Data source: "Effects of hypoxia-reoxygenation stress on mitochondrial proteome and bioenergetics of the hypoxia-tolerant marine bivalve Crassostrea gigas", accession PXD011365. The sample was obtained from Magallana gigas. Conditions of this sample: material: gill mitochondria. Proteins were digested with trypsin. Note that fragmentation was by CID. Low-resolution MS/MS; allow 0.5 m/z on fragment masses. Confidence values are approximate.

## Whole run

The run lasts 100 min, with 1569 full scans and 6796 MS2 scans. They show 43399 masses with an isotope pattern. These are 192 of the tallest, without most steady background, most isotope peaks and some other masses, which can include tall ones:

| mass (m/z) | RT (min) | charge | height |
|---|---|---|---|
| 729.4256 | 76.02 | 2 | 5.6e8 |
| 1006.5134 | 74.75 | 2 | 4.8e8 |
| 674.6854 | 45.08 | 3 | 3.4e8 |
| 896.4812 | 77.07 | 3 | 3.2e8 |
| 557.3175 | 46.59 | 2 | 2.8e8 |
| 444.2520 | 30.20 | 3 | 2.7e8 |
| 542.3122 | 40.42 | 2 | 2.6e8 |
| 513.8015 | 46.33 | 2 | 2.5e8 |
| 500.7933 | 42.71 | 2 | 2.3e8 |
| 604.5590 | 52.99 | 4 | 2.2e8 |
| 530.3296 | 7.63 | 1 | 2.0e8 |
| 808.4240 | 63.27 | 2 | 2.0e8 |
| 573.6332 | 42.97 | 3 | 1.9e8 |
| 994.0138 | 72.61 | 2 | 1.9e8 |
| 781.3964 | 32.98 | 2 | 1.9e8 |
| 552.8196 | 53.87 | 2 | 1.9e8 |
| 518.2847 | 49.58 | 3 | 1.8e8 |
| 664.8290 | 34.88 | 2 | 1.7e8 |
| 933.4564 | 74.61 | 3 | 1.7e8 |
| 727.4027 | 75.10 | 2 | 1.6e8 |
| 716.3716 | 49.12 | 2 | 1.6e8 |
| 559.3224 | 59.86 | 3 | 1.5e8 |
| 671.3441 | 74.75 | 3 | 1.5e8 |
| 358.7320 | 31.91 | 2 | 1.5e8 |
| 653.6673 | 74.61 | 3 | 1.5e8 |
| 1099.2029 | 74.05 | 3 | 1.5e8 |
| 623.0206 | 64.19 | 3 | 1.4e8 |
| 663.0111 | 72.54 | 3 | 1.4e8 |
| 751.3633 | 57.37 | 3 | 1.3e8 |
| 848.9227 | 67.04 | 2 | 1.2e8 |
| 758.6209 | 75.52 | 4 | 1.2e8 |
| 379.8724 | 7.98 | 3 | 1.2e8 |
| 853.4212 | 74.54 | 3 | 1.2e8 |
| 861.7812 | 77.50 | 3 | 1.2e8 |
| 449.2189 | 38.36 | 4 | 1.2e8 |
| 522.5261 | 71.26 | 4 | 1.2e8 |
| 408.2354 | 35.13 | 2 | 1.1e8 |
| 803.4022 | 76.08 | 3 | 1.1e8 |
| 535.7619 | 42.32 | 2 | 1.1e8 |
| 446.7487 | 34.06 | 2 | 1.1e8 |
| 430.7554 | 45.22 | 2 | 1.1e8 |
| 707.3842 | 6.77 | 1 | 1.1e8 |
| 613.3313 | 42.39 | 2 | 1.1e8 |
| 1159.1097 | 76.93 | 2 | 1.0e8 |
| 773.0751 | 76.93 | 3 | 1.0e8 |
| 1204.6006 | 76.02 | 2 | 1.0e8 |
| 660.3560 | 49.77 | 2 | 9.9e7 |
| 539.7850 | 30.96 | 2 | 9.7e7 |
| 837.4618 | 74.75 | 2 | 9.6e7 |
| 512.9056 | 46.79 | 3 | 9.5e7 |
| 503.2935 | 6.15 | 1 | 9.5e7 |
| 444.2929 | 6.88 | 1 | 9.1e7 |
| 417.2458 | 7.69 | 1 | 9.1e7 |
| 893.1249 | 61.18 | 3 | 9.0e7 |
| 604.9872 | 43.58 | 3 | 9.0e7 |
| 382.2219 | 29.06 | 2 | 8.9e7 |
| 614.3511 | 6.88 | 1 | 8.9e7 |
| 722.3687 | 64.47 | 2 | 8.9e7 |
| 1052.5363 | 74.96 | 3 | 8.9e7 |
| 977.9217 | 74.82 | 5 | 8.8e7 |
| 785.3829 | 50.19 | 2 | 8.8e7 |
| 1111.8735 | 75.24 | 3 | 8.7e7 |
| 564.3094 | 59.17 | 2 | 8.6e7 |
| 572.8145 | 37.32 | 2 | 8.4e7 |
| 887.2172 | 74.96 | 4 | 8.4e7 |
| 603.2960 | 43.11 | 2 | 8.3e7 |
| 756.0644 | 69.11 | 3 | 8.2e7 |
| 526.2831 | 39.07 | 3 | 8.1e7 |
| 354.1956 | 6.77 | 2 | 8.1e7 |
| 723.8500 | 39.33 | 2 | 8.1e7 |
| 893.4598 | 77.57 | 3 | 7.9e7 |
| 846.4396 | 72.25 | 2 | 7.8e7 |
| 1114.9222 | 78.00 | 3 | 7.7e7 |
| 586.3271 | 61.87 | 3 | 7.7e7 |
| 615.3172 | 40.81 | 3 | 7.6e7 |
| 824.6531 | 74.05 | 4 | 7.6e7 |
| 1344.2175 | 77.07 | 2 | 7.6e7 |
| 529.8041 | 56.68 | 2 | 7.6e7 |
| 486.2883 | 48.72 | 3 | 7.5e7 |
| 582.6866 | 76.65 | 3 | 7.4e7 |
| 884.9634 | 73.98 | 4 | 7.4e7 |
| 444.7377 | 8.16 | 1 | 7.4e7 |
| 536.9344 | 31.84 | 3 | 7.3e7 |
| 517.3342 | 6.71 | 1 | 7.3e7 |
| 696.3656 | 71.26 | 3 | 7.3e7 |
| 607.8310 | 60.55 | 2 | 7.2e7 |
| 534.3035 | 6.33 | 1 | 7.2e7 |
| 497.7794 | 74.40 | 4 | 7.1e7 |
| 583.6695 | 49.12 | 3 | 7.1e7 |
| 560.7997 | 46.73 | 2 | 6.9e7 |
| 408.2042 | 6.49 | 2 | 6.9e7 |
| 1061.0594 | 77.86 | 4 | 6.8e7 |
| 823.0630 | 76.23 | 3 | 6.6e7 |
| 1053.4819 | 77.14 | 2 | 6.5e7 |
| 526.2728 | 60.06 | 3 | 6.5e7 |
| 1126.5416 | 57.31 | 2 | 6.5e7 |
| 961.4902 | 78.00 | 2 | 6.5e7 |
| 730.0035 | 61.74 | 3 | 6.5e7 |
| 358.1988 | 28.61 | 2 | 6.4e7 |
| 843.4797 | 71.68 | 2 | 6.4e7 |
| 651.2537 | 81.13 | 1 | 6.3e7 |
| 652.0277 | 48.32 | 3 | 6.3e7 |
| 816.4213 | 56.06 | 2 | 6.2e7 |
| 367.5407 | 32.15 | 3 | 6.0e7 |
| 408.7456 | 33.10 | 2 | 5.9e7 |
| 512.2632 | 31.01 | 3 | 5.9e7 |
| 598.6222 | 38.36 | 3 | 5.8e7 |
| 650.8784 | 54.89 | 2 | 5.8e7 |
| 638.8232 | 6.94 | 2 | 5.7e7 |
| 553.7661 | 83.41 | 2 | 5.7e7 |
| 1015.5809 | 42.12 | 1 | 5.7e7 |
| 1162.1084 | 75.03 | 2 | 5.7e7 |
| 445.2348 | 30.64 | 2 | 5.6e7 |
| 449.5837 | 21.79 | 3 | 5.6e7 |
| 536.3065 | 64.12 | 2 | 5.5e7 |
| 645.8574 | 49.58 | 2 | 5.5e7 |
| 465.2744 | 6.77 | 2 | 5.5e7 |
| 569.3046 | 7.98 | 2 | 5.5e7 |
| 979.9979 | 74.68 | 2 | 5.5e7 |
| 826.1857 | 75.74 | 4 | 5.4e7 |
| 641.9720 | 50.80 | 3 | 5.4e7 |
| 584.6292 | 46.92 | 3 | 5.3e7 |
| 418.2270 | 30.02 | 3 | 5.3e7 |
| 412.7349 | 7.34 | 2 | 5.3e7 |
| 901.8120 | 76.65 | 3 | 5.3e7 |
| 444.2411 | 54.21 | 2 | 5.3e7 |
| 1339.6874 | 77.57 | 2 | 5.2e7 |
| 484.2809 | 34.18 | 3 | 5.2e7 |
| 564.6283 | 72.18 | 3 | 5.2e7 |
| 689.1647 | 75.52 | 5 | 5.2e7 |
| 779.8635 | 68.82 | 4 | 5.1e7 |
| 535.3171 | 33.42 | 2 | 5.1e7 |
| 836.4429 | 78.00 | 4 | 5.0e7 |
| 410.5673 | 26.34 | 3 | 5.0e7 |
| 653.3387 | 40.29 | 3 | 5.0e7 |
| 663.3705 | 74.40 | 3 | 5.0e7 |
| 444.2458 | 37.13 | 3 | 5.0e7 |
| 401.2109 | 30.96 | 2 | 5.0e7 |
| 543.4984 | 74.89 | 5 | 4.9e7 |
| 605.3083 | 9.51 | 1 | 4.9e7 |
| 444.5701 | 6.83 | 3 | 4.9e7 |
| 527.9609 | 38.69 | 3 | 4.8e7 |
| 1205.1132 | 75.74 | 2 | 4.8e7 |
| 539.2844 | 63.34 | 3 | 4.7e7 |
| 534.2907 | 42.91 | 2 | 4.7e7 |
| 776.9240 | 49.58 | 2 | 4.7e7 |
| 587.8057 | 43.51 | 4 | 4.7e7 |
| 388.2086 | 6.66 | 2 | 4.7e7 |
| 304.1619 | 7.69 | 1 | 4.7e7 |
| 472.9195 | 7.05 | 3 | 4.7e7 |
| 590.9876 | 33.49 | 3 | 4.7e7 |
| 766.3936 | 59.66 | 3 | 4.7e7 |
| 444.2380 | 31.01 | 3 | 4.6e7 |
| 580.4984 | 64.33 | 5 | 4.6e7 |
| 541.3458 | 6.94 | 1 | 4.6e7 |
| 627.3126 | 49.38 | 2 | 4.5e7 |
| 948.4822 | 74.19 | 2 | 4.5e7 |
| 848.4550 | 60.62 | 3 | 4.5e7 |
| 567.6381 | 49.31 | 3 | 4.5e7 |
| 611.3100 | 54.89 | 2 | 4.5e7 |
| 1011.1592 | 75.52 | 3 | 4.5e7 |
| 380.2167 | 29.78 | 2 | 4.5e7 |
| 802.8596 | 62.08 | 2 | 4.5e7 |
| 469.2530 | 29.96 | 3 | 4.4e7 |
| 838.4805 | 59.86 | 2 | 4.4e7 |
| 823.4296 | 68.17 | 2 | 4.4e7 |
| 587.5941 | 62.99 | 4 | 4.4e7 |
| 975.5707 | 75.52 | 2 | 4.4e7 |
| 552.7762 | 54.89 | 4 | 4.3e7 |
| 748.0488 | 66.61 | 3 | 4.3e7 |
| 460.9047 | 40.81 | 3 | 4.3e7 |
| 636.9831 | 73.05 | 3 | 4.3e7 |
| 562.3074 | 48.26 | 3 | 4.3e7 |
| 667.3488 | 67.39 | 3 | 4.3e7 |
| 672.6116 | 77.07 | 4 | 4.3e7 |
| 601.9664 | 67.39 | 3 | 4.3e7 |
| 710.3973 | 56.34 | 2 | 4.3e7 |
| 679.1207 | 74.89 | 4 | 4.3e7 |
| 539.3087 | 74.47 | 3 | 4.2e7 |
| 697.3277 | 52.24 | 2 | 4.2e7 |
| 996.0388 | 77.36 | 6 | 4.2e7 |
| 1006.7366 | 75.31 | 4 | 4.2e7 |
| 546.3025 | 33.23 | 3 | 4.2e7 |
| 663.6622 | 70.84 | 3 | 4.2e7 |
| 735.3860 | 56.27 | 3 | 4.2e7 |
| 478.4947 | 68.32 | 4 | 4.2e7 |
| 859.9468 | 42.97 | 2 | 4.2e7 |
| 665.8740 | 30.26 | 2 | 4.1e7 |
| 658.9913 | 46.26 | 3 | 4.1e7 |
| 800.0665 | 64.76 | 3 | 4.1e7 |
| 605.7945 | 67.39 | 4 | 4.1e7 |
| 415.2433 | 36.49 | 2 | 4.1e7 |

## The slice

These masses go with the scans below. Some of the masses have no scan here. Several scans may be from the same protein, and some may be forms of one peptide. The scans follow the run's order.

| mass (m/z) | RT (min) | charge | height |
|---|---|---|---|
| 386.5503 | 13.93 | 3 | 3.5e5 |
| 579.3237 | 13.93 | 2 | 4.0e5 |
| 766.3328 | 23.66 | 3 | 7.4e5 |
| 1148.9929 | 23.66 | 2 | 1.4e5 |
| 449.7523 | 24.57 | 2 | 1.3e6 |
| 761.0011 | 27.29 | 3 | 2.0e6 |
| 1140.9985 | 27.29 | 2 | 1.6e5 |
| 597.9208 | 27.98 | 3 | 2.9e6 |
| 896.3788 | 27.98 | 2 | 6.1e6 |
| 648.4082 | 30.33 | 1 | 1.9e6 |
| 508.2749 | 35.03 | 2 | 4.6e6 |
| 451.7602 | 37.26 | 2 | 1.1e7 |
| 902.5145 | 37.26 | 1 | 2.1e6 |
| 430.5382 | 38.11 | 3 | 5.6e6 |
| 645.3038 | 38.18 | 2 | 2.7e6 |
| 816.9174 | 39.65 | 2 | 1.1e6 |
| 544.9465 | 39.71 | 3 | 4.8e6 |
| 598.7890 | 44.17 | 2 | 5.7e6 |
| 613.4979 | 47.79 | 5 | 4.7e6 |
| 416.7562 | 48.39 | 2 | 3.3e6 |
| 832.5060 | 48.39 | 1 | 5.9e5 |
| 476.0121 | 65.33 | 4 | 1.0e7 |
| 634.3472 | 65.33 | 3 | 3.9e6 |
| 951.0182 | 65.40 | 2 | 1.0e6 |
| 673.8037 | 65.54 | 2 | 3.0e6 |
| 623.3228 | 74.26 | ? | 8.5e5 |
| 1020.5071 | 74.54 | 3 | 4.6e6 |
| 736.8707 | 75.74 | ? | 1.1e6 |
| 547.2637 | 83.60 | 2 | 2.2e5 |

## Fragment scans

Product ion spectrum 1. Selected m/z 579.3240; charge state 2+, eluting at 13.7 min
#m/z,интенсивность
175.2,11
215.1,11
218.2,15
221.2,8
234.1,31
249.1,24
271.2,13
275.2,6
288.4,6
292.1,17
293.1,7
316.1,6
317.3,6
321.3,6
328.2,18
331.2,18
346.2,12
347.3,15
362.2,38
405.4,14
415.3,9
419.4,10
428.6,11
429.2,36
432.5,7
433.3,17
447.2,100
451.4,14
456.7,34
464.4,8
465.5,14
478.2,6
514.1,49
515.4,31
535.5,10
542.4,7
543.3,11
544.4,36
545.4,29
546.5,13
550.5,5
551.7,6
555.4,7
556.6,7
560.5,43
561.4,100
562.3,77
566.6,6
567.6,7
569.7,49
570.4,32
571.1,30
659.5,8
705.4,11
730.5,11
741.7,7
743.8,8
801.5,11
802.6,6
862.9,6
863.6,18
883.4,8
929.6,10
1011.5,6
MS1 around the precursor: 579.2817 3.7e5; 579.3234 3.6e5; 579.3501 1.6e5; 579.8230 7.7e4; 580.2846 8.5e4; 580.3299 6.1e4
Best candidate: MPQAAIEAAKK
Confidence: 0.99
From: alanine transaminase (CGI_10016485, K1QAF3, Magallana gigas)
Interpreted peaks:
y2	275.2
y6-H2O++	321.3
y3-H2O	328.2
y3	346.2
y9++	465.5
y10++	514.1
prec-H2O++	570.4
prec-NH3++	571.1
y6	659.5
y7	730.5
y8	801.5
y8 isotope	802.6
b9	883.4
y9	929.6
b10	1011.5

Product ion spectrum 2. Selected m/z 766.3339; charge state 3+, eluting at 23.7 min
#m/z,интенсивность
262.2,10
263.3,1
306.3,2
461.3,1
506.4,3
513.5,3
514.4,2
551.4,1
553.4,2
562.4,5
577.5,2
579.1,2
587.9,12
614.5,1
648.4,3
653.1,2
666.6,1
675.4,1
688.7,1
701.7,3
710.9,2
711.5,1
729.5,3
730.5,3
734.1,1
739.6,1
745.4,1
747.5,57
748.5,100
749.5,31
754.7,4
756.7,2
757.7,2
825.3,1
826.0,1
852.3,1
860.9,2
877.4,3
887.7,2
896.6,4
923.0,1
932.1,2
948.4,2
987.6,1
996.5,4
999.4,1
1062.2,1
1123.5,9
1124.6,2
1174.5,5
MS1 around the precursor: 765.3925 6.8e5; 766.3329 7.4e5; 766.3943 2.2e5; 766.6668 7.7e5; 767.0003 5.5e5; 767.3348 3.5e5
Best candidate: M[Oxidation]TTRTEGQSDPEANDAAAEMR
Confidence: 0.99
From: Succinyl-CoA:3-ketoacid-coenzyme A transferase (A0A8W8MR00, Magallana gigas)
Interpreted peaks:
b10-H2O++	553.4
b10++	562.4
y11++	587.9
y6	648.4
y8	877.4
b18++	932.1
y9	948.4
b19++	996.5
b10	1123.5
b10 isotope	1124.6
y11	1174.5

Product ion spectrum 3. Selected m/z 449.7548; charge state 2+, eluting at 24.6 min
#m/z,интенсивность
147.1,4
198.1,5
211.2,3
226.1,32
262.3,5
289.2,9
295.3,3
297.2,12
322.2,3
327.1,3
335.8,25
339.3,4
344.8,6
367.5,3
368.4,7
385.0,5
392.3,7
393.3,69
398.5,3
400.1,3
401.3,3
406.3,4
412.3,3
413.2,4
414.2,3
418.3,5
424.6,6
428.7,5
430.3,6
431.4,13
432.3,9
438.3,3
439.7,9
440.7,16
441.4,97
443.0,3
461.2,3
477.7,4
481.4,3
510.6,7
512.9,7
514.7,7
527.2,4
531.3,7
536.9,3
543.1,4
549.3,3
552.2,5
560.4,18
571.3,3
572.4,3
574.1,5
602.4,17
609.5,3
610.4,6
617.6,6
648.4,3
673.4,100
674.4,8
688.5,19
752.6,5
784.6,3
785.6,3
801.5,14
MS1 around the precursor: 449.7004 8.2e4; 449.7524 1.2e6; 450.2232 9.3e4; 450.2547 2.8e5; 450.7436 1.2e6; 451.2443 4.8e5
Best candidate: PQAAIEAAK
Confidence: 0.99
From: alanine transaminase (CGI_10016485, K1QAF3, Magallana gigas)
Interpreted peaks:
y1	147.1
a2	198.1
b2	226.1
y3	289.2
b3	297.2
b4	368.4
y4	418.3
prec-H2O++	440.7
b5	481.4
y5	531.3
y6	602.4
b6	610.4
y7	673.4
y7 isotope	674.4
b8	752.6
y8	801.5

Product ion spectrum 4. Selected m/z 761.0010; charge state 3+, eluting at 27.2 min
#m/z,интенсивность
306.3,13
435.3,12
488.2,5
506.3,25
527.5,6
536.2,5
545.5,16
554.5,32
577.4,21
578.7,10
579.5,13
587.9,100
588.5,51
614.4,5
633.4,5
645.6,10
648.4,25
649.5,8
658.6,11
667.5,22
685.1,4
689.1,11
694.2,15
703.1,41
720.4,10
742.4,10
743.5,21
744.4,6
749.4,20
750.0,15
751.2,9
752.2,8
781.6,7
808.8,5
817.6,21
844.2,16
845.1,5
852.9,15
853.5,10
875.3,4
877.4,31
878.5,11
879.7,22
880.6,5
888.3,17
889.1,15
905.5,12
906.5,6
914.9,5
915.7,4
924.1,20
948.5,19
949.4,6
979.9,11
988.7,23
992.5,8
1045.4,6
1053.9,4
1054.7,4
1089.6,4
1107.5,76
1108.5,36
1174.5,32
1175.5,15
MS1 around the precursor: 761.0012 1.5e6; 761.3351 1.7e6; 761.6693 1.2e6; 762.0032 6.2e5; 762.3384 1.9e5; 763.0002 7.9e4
Against scan 2, the neutral mass is about 16.00 Da lighter. Shared peaks include that scan's y6, y8, y9, y11 and y11++. Shifted by that mass, divided by the ion's charge: scan 2's b10 to 1107.5, b10++ to 554.5, b18++ to 924.1, b19++ to 988.7.
Best candidate: MTTRTEGQSDPEANDAAAEMR
Confidence: 0.99
From: Succinyl-CoA:3-ketoacid-coenzyme A transferase (A0A8W8MR00, Magallana gigas)
Interpreted peaks:
y2	306.3
y3	435.3
y4-H2O	488.2
y4	506.3
b10-H2O++	545.5
b10++	554.5
y5	577.4
y11++	587.9
y12++	645.6
y6	648.4
y6 isotope	649.5
b12++	667.5
y13++	689.1
b13++	703.1
b6	720.4
y15++	781.6
b15++	817.6
b16++	852.9
y8	877.4
y8 isotope	878.5
b8	905.5
b8 isotope	906.5
b18++	924.1
y9	948.5
y9 isotope	949.4
b19++	988.7
b9	992.5
b20++	1053.9
b10-H2O	1089.6
b10	1107.5
b10 isotope	1108.5
y11	1174.5
y11 isotope	1175.5

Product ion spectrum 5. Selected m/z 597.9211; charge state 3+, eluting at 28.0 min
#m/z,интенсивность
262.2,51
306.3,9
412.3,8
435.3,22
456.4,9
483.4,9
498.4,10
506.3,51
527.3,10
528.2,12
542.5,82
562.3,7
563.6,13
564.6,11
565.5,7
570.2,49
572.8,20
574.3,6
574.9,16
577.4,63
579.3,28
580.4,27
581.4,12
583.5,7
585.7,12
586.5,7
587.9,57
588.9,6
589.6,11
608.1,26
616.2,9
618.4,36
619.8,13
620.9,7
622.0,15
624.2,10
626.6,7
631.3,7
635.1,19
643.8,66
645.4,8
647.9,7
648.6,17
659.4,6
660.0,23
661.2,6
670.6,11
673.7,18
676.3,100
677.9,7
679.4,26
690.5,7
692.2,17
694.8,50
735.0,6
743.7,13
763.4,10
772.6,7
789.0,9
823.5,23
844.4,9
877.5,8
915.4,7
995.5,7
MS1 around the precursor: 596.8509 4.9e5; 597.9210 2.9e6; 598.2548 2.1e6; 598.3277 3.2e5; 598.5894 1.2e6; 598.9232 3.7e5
Compared with scan 4, the neutral mass is about 489.24 Da lighter. Recurring here: scan 4's y2, y3, y4, y5, y6, y8, y11++ and y12++. Moved by the same mass, divided by the ion's charge: scan 4's b10 to 618.4 (b6 here), b15++ to 572.8 (b11++ here), b18++ to 679.4 (b14++ here).
Best candidate: TEGQSDPEANDAAAEMR
Confidence: 0.99
From: Succinyl-CoA:3-ketoacid-coenzyme A transferase (A0A8W8MR00, Magallana gigas)
Interpreted peaks:
y2	306.3
y3	435.3
y4	506.3
b11++	572.8
y5	577.4
y11++	587.9
b6	618.4
y6-NH3	631.3
b13-H2O++	635.1
b13++	643.8
y12++	645.4
y6	648.6
b14-H2O++	670.6
b14++	679.4
b15-H2O++	735.0
y7	763.4
y15-H2O++	772.6
b8	844.4
y8	877.5
b9	915.4

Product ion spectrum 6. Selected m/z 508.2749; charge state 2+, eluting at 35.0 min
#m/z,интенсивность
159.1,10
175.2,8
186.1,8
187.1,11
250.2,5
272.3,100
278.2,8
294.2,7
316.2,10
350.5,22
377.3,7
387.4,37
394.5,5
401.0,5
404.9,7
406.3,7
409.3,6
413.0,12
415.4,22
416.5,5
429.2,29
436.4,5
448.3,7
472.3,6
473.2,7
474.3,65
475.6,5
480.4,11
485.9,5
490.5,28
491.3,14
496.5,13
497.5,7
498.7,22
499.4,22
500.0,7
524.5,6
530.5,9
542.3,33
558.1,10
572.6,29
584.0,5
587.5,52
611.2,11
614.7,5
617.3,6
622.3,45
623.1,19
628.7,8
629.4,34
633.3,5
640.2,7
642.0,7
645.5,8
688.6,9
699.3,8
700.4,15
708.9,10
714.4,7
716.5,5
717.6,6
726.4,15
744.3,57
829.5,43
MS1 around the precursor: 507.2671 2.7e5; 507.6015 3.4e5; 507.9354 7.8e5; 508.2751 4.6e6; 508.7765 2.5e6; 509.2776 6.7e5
Best candidate: SVEIISDPR
Confidence: 0.99
From: Succinyl-CoA:3-ketoacid-coenzyme A transferase (A0A8W8MR00, Magallana gigas)
Interpreted peaks:
a2	159.1
y1	175.2
b2	187.1
y2	272.3
y5++	294.2
b3	316.2
y3	387.4
y7++	415.4
b4	429.2
y4	474.3
prec-H2O++	499.4
b5-H2O	524.5
b5	542.3
y5	587.5
b6	629.4
y6	700.4
b7-H2O	726.4
b7	744.3
y7	829.5

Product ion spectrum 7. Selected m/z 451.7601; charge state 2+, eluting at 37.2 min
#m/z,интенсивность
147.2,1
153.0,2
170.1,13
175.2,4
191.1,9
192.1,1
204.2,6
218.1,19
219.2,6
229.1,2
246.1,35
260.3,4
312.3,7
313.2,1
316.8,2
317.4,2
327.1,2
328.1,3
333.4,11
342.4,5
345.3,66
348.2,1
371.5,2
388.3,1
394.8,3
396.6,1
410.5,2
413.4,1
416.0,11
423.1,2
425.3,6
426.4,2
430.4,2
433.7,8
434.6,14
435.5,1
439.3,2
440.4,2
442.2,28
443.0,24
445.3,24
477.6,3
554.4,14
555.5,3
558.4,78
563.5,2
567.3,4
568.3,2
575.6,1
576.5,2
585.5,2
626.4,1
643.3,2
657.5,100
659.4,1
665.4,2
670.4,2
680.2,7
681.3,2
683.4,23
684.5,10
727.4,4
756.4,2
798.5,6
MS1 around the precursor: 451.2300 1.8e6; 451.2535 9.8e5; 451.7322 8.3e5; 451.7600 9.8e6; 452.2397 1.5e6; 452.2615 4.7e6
Best candidate: NMVLGQLK
Confidence: 0.99
From: alanine transaminase (CGI_10016485, K1QAF3, Magallana gigas)
Interpreted peaks:
a2	218.1
b2	246.1
y2	260.3
b3-NH3	328.1
b3	345.3
y7++	394.8
y4	445.3
y5	558.4
b6	643.3
y6	657.5
b7	756.4

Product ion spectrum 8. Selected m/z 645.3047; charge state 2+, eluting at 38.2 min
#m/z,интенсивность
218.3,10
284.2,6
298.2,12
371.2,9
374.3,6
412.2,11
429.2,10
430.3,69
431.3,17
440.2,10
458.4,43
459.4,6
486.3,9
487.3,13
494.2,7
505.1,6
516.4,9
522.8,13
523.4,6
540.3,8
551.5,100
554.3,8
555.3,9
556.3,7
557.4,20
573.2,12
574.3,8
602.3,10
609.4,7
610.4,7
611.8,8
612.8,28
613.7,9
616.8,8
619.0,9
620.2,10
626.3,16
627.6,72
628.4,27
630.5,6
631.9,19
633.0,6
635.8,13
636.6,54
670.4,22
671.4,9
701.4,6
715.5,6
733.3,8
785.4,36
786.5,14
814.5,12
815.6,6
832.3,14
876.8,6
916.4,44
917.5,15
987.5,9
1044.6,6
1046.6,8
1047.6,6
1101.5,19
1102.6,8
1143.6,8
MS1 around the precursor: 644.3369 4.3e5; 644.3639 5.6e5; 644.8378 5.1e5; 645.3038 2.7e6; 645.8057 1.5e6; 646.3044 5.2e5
Best candidate: GMGGAMDLVSSHK
Confidence: 0.99
From: Succinyl-CoA:3-ketoacid-coenzyme A transferase (A0A8W8MR00, Magallana gigas)
Interpreted peaks:
a3	218.3
y2	284.2
y3	371.2
b5	374.3
y4-H2O	440.2
y4	458.4
y4 isotope	459.4
b6-H2O	487.3
y9++	494.2
b6	505.1
y10++	522.8
y5-NH3	540.3
y11++	551.5
y5	557.4
b7-H2O	602.3
y12++	616.8
b7	620.2
prec-H2O++	636.6
y6	670.4
y6 isotope	671.4
b8-H2O	715.5
b8	733.3
y7	785.4
y7 isotope	786.5
b9-H2O	814.5
b9-H2O isotope	815.6
b9	832.3
y8	916.4
y8 isotope	917.5
y9	987.5
y10	1044.6
y11	1101.5
y11 isotope	1102.6
b12	1143.6

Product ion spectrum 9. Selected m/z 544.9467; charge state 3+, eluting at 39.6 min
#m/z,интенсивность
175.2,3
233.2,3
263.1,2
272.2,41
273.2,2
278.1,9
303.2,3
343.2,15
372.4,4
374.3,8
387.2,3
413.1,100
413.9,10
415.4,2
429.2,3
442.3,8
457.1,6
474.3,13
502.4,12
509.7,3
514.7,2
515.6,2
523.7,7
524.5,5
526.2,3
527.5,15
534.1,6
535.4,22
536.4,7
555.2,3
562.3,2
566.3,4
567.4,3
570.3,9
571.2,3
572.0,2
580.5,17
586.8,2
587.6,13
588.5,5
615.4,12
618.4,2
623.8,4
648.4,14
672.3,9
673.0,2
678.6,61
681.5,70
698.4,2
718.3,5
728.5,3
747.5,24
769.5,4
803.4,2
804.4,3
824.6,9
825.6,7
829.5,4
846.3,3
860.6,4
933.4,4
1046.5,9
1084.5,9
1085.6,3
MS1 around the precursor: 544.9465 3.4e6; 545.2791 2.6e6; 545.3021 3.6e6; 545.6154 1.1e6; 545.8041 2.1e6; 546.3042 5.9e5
Relative to scan 6, the neutral mass is about 617.28 Da heavier. Recurring here: that scan's y1, y2, y3, y4, y5, y7 and y7++. Shifted by that mass: that scan's b2 to 804.4 (b7 here), b3 to 933.4 (b8 here), b4 to 1046.5 (b9 here).
Best candidate: YNPDKSVEIISDPR
Confidence: 0.99
From: Succinyl-CoA:3-ketoacid-coenzyme A transferase (A0A8W8MR00, Magallana gigas)
Interpreted peaks:
y1	175.2
y2	272.2
b2	278.1
y3	387.2
y7++	415.4
y4	474.3
b9++	523.7
y5-NH3	570.3
y5-NH3 isotope	571.2
b10++	580.5
y5	587.6
y5 isotope	588.5
b5	618.4
b11++	623.8
b12-H2O++	672.3
y12++	678.6
b12++	681.5
b7	804.4
y7	829.5
b8	933.4
b9	1046.5

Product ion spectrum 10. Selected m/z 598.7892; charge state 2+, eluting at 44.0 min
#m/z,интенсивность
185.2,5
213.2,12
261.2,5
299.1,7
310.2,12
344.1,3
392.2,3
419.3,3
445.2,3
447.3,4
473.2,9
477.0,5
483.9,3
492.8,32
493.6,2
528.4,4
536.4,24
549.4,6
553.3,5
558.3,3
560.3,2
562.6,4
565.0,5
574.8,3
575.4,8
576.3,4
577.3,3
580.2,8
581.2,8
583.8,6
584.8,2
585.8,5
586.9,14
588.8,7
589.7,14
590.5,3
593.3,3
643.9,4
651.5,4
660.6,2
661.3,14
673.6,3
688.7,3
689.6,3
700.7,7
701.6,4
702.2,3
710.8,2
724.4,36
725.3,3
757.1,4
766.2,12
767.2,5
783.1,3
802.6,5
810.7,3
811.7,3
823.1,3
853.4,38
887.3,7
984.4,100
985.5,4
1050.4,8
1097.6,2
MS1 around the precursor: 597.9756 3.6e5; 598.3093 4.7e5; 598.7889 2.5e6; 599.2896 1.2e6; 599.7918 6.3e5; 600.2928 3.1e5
Best candidate: VLMEMGPEYK
Confidence: 0.99
From: alanine transaminase (CGI_10016485, K1QAF3, Magallana gigas)
Interpreted peaks:
a2	185.2
b2	213.2
y2	310.2
a4	445.2
b4	473.2
y8++	492.8
y4	536.4
prec-H2O++	589.7
y5	593.3
b6	661.3
y6	724.4
y6 isotope	725.3
y7	853.4
b8	887.3
y8	984.4
y8 isotope	985.5
b9	1050.4
y9	1097.6

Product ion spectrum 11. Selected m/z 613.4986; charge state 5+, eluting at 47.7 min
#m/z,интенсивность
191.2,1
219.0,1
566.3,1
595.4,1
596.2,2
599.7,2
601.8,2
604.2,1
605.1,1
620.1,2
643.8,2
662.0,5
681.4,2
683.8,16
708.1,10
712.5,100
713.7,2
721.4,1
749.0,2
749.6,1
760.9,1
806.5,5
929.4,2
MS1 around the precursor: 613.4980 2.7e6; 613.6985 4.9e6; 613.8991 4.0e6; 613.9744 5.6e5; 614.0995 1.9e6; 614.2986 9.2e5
Best candidate: AFDSYRGPELAPGVHVQSDKDIDNYNR
Confidence: 0.60
From: Choline dehydrogenase (A0A8W8K470, Magallana gigas), if the peptide is right
Interpreted peaks:
a6	712.5
y16++	929.4

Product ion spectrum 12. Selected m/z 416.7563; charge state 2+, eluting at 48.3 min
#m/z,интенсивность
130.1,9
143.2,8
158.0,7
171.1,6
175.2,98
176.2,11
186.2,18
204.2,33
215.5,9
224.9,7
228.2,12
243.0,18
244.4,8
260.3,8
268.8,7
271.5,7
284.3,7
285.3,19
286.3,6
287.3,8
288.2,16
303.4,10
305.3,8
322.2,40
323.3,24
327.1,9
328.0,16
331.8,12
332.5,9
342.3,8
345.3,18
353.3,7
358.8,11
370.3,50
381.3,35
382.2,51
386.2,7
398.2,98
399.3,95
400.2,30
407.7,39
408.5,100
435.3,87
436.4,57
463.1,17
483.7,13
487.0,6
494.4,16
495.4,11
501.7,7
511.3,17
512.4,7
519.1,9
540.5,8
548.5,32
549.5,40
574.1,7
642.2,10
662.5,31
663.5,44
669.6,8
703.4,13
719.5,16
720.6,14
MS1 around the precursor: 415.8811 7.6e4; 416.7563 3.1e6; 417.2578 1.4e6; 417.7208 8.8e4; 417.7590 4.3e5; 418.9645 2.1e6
Best candidate: LGNLIFR
Confidence: 0.99
From: Succinyl-CoA:3-ketoacid-coenzyme A transferase (A0A8W8MR00, Magallana gigas)
Interpreted peaks:
a2	143.2
b2	171.1
y1	175.2
b3	285.3
y2-NH3	305.3
y2	322.2
y5++	331.8
b4	398.2
prec-H2O++	407.7
y3	435.3
b5-NH3	494.4
b5	511.3
b5 isotope	512.4
y4	548.5
y5	662.5
y6	719.5

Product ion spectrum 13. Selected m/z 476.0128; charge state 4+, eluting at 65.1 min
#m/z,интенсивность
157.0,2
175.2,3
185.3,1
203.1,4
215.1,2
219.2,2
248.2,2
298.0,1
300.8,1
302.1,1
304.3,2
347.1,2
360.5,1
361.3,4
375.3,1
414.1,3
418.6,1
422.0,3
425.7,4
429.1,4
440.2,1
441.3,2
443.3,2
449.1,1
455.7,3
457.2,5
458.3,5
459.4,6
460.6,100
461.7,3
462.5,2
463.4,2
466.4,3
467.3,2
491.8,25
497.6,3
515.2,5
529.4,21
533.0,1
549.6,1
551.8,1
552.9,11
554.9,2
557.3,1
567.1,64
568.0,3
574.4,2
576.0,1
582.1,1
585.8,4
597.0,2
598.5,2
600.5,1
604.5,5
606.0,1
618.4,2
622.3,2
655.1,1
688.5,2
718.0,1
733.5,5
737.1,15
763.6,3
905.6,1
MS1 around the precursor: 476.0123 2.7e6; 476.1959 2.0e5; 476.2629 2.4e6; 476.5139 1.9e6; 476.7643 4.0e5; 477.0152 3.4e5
Best candidate: TTILPPVDKLKEMMER
Confidence: 0.95
From: alanine transaminase (CGI_10016485, K1QAF3, Magallana gigas)
Interpreted peaks:
y1-H2O	157.0
b2	203.1
y2	304.3
b4	429.1
y12+++	491.8
y13+++	529.4
y14+++	567.1
y11++	688.5
y12++	737.1

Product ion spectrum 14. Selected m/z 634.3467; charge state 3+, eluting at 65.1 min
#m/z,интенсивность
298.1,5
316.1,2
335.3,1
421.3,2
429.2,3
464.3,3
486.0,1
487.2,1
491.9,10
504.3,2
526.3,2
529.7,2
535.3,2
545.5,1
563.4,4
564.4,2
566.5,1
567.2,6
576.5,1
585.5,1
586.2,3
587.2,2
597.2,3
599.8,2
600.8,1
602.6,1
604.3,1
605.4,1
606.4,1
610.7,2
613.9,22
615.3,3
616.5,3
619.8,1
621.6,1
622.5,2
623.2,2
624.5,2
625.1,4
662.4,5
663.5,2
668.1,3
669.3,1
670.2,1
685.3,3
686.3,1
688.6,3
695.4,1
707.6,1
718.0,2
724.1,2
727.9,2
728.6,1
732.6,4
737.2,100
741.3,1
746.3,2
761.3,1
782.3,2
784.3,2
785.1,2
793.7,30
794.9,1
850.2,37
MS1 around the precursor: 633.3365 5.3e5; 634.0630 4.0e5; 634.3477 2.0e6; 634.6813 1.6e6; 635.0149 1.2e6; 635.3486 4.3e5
The same neutral mass as scan 13, at another charge and at about the same time. The peaks in common include that scan's b4, y11++, y12++ and y12+++.
Best candidate: TTILPPVDKLKEMMER
Confidence: 0.90
From: alanine transaminase (CGI_10016485, K1QAF3, Magallana gigas)
Interpreted peaks:
b3-H2O	298.1
b3	316.1
b4	429.2
y12+++	491.9
y11++	688.6
y12++	737.2
y13++	793.7
y14++	850.2

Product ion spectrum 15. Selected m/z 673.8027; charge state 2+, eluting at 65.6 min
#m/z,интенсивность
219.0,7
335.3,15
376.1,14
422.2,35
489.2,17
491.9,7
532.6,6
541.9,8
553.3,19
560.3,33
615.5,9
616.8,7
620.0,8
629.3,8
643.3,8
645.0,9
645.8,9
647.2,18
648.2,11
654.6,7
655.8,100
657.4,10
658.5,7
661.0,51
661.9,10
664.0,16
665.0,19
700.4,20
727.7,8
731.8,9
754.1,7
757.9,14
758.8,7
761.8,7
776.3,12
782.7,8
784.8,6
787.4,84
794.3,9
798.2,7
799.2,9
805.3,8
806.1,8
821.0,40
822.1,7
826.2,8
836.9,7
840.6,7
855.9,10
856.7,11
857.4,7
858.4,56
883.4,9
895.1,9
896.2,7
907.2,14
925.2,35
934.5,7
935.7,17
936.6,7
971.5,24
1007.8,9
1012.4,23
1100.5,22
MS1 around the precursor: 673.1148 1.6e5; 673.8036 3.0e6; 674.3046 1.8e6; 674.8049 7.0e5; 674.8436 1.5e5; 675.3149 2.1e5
Best candidate: DMELASFMSTSK
Confidence: 0.99
From: alanine transaminase (CGI_10016485, K1QAF3, Magallana gigas)
Interpreted peaks:
a2	219.0
y3	335.3
b3	376.1
y4	422.2
b4	489.2
y5	553.3
b5	560.3
b6-H2O	629.3
b6	647.2
prec-H2O++	665.0
y6	700.4
b7-H2O	776.3
y7	787.4
b7	794.3
y8-H2O	840.6
y8	858.4
y9	971.5
b9	1012.4
y10	1100.5

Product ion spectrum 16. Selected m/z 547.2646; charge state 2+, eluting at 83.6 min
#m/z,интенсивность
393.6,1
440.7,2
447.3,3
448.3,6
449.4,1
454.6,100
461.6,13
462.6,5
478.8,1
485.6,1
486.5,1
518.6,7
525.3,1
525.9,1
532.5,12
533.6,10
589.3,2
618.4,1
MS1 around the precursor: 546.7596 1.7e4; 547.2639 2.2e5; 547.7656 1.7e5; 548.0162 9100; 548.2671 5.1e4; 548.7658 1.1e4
Best candidate: no peptide assigned

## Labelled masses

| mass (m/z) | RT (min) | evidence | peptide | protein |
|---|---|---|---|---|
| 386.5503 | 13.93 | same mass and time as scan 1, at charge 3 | MPQAAIEAAKK | alanine transaminase (K1QAF3) |
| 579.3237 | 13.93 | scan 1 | MPQAAIEAAKK | alanine transaminase (K1QAF3) |
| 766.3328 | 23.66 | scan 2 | M[Oxidation]TTRTEGQSDPEANDAAAEMR | Succinyl-CoA:3-ketoacid-coenzyme A transferase (A0A8W8MR00) |
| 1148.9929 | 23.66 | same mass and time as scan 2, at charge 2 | M[Oxidation]TTRTEGQSDPEANDAAAEMR | Succinyl-CoA:3-ketoacid-coenzyme A transferase (A0A8W8MR00) |
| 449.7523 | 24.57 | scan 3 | PQAAIEAAK | alanine transaminase (K1QAF3) |
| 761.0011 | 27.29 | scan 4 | MTTRTEGQSDPEANDAAAEMR | Succinyl-CoA:3-ketoacid-coenzyme A transferase (A0A8W8MR00) |
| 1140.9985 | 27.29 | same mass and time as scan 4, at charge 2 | MTTRTEGQSDPEANDAAAEMR | Succinyl-CoA:3-ketoacid-coenzyme A transferase (A0A8W8MR00) |
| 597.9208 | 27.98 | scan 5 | TEGQSDPEANDAAAEMR | Succinyl-CoA:3-ketoacid-coenzyme A transferase (A0A8W8MR00) |
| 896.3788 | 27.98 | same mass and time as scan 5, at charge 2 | TEGQSDPEANDAAAEMR | Succinyl-CoA:3-ketoacid-coenzyme A transferase (A0A8W8MR00) |
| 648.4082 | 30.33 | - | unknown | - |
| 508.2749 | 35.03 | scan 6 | SVEIISDPR | Succinyl-CoA:3-ketoacid-coenzyme A transferase (A0A8W8MR00) |
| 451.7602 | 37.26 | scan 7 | NMVLGQLK | alanine transaminase (K1QAF3) |
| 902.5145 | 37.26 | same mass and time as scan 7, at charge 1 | NMVLGQLK | alanine transaminase (K1QAF3) |
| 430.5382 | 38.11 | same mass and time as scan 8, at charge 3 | GMGGAMDLVSSHK | Succinyl-CoA:3-ketoacid-coenzyme A transferase (A0A8W8MR00) |
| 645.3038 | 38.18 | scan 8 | GMGGAMDLVSSHK | Succinyl-CoA:3-ketoacid-coenzyme A transferase (A0A8W8MR00) |
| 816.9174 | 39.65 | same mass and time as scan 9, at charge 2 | YNPDKSVEIISDPR | Succinyl-CoA:3-ketoacid-coenzyme A transferase (A0A8W8MR00) |
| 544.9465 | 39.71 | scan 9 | YNPDKSVEIISDPR | Succinyl-CoA:3-ketoacid-coenzyme A transferase (A0A8W8MR00) |
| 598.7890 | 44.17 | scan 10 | VLMEMGPEYK | alanine transaminase (K1QAF3) |
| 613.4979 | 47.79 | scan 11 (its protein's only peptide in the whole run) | AFDSYRGPELAPGVHVQSDKDIDNYNR (uncertain) | Choline dehydrogenase (A0A8W8K470), if the peptide is right (rests on one peptide) |
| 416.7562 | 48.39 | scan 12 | LGNLIFR | Succinyl-CoA:3-ketoacid-coenzyme A transferase (A0A8W8MR00) |
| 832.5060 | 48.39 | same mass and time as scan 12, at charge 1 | LGNLIFR | Succinyl-CoA:3-ketoacid-coenzyme A transferase (A0A8W8MR00) |
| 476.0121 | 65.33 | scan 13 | TTILPPVDKLKEMMER | alanine transaminase (K1QAF3) |
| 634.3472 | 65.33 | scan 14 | TTILPPVDKLKEMMER | alanine transaminase (K1QAF3) |
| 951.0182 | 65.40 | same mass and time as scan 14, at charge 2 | TTILPPVDKLKEMMER | alanine transaminase (K1QAF3) |
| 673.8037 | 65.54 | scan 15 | DMELASFMSTSK | alanine transaminase (K1QAF3) |
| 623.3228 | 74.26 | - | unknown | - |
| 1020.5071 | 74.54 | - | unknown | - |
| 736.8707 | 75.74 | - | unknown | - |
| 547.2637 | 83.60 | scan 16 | unknown | - |

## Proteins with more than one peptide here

- Scans 1, 3, 7, 10, 13, 14 and 15: 6 peptides of alanine transaminase (CGI_10016485, K1QAF3, Magallana gigas). These scans cover residues 289-310, 376-383, 416-426 and 464-479 of its 492 residues.
- Scans 2, 4, 5, 6, 8, 9 and 12: 6 peptides of Succinyl-CoA:3-ketoacid-coenzyme A transferase (A0A8W8MR00, Magallana gigas). These scans cover residues 176-189, 220-226, 284-304 and 424-436 of its 522 residues.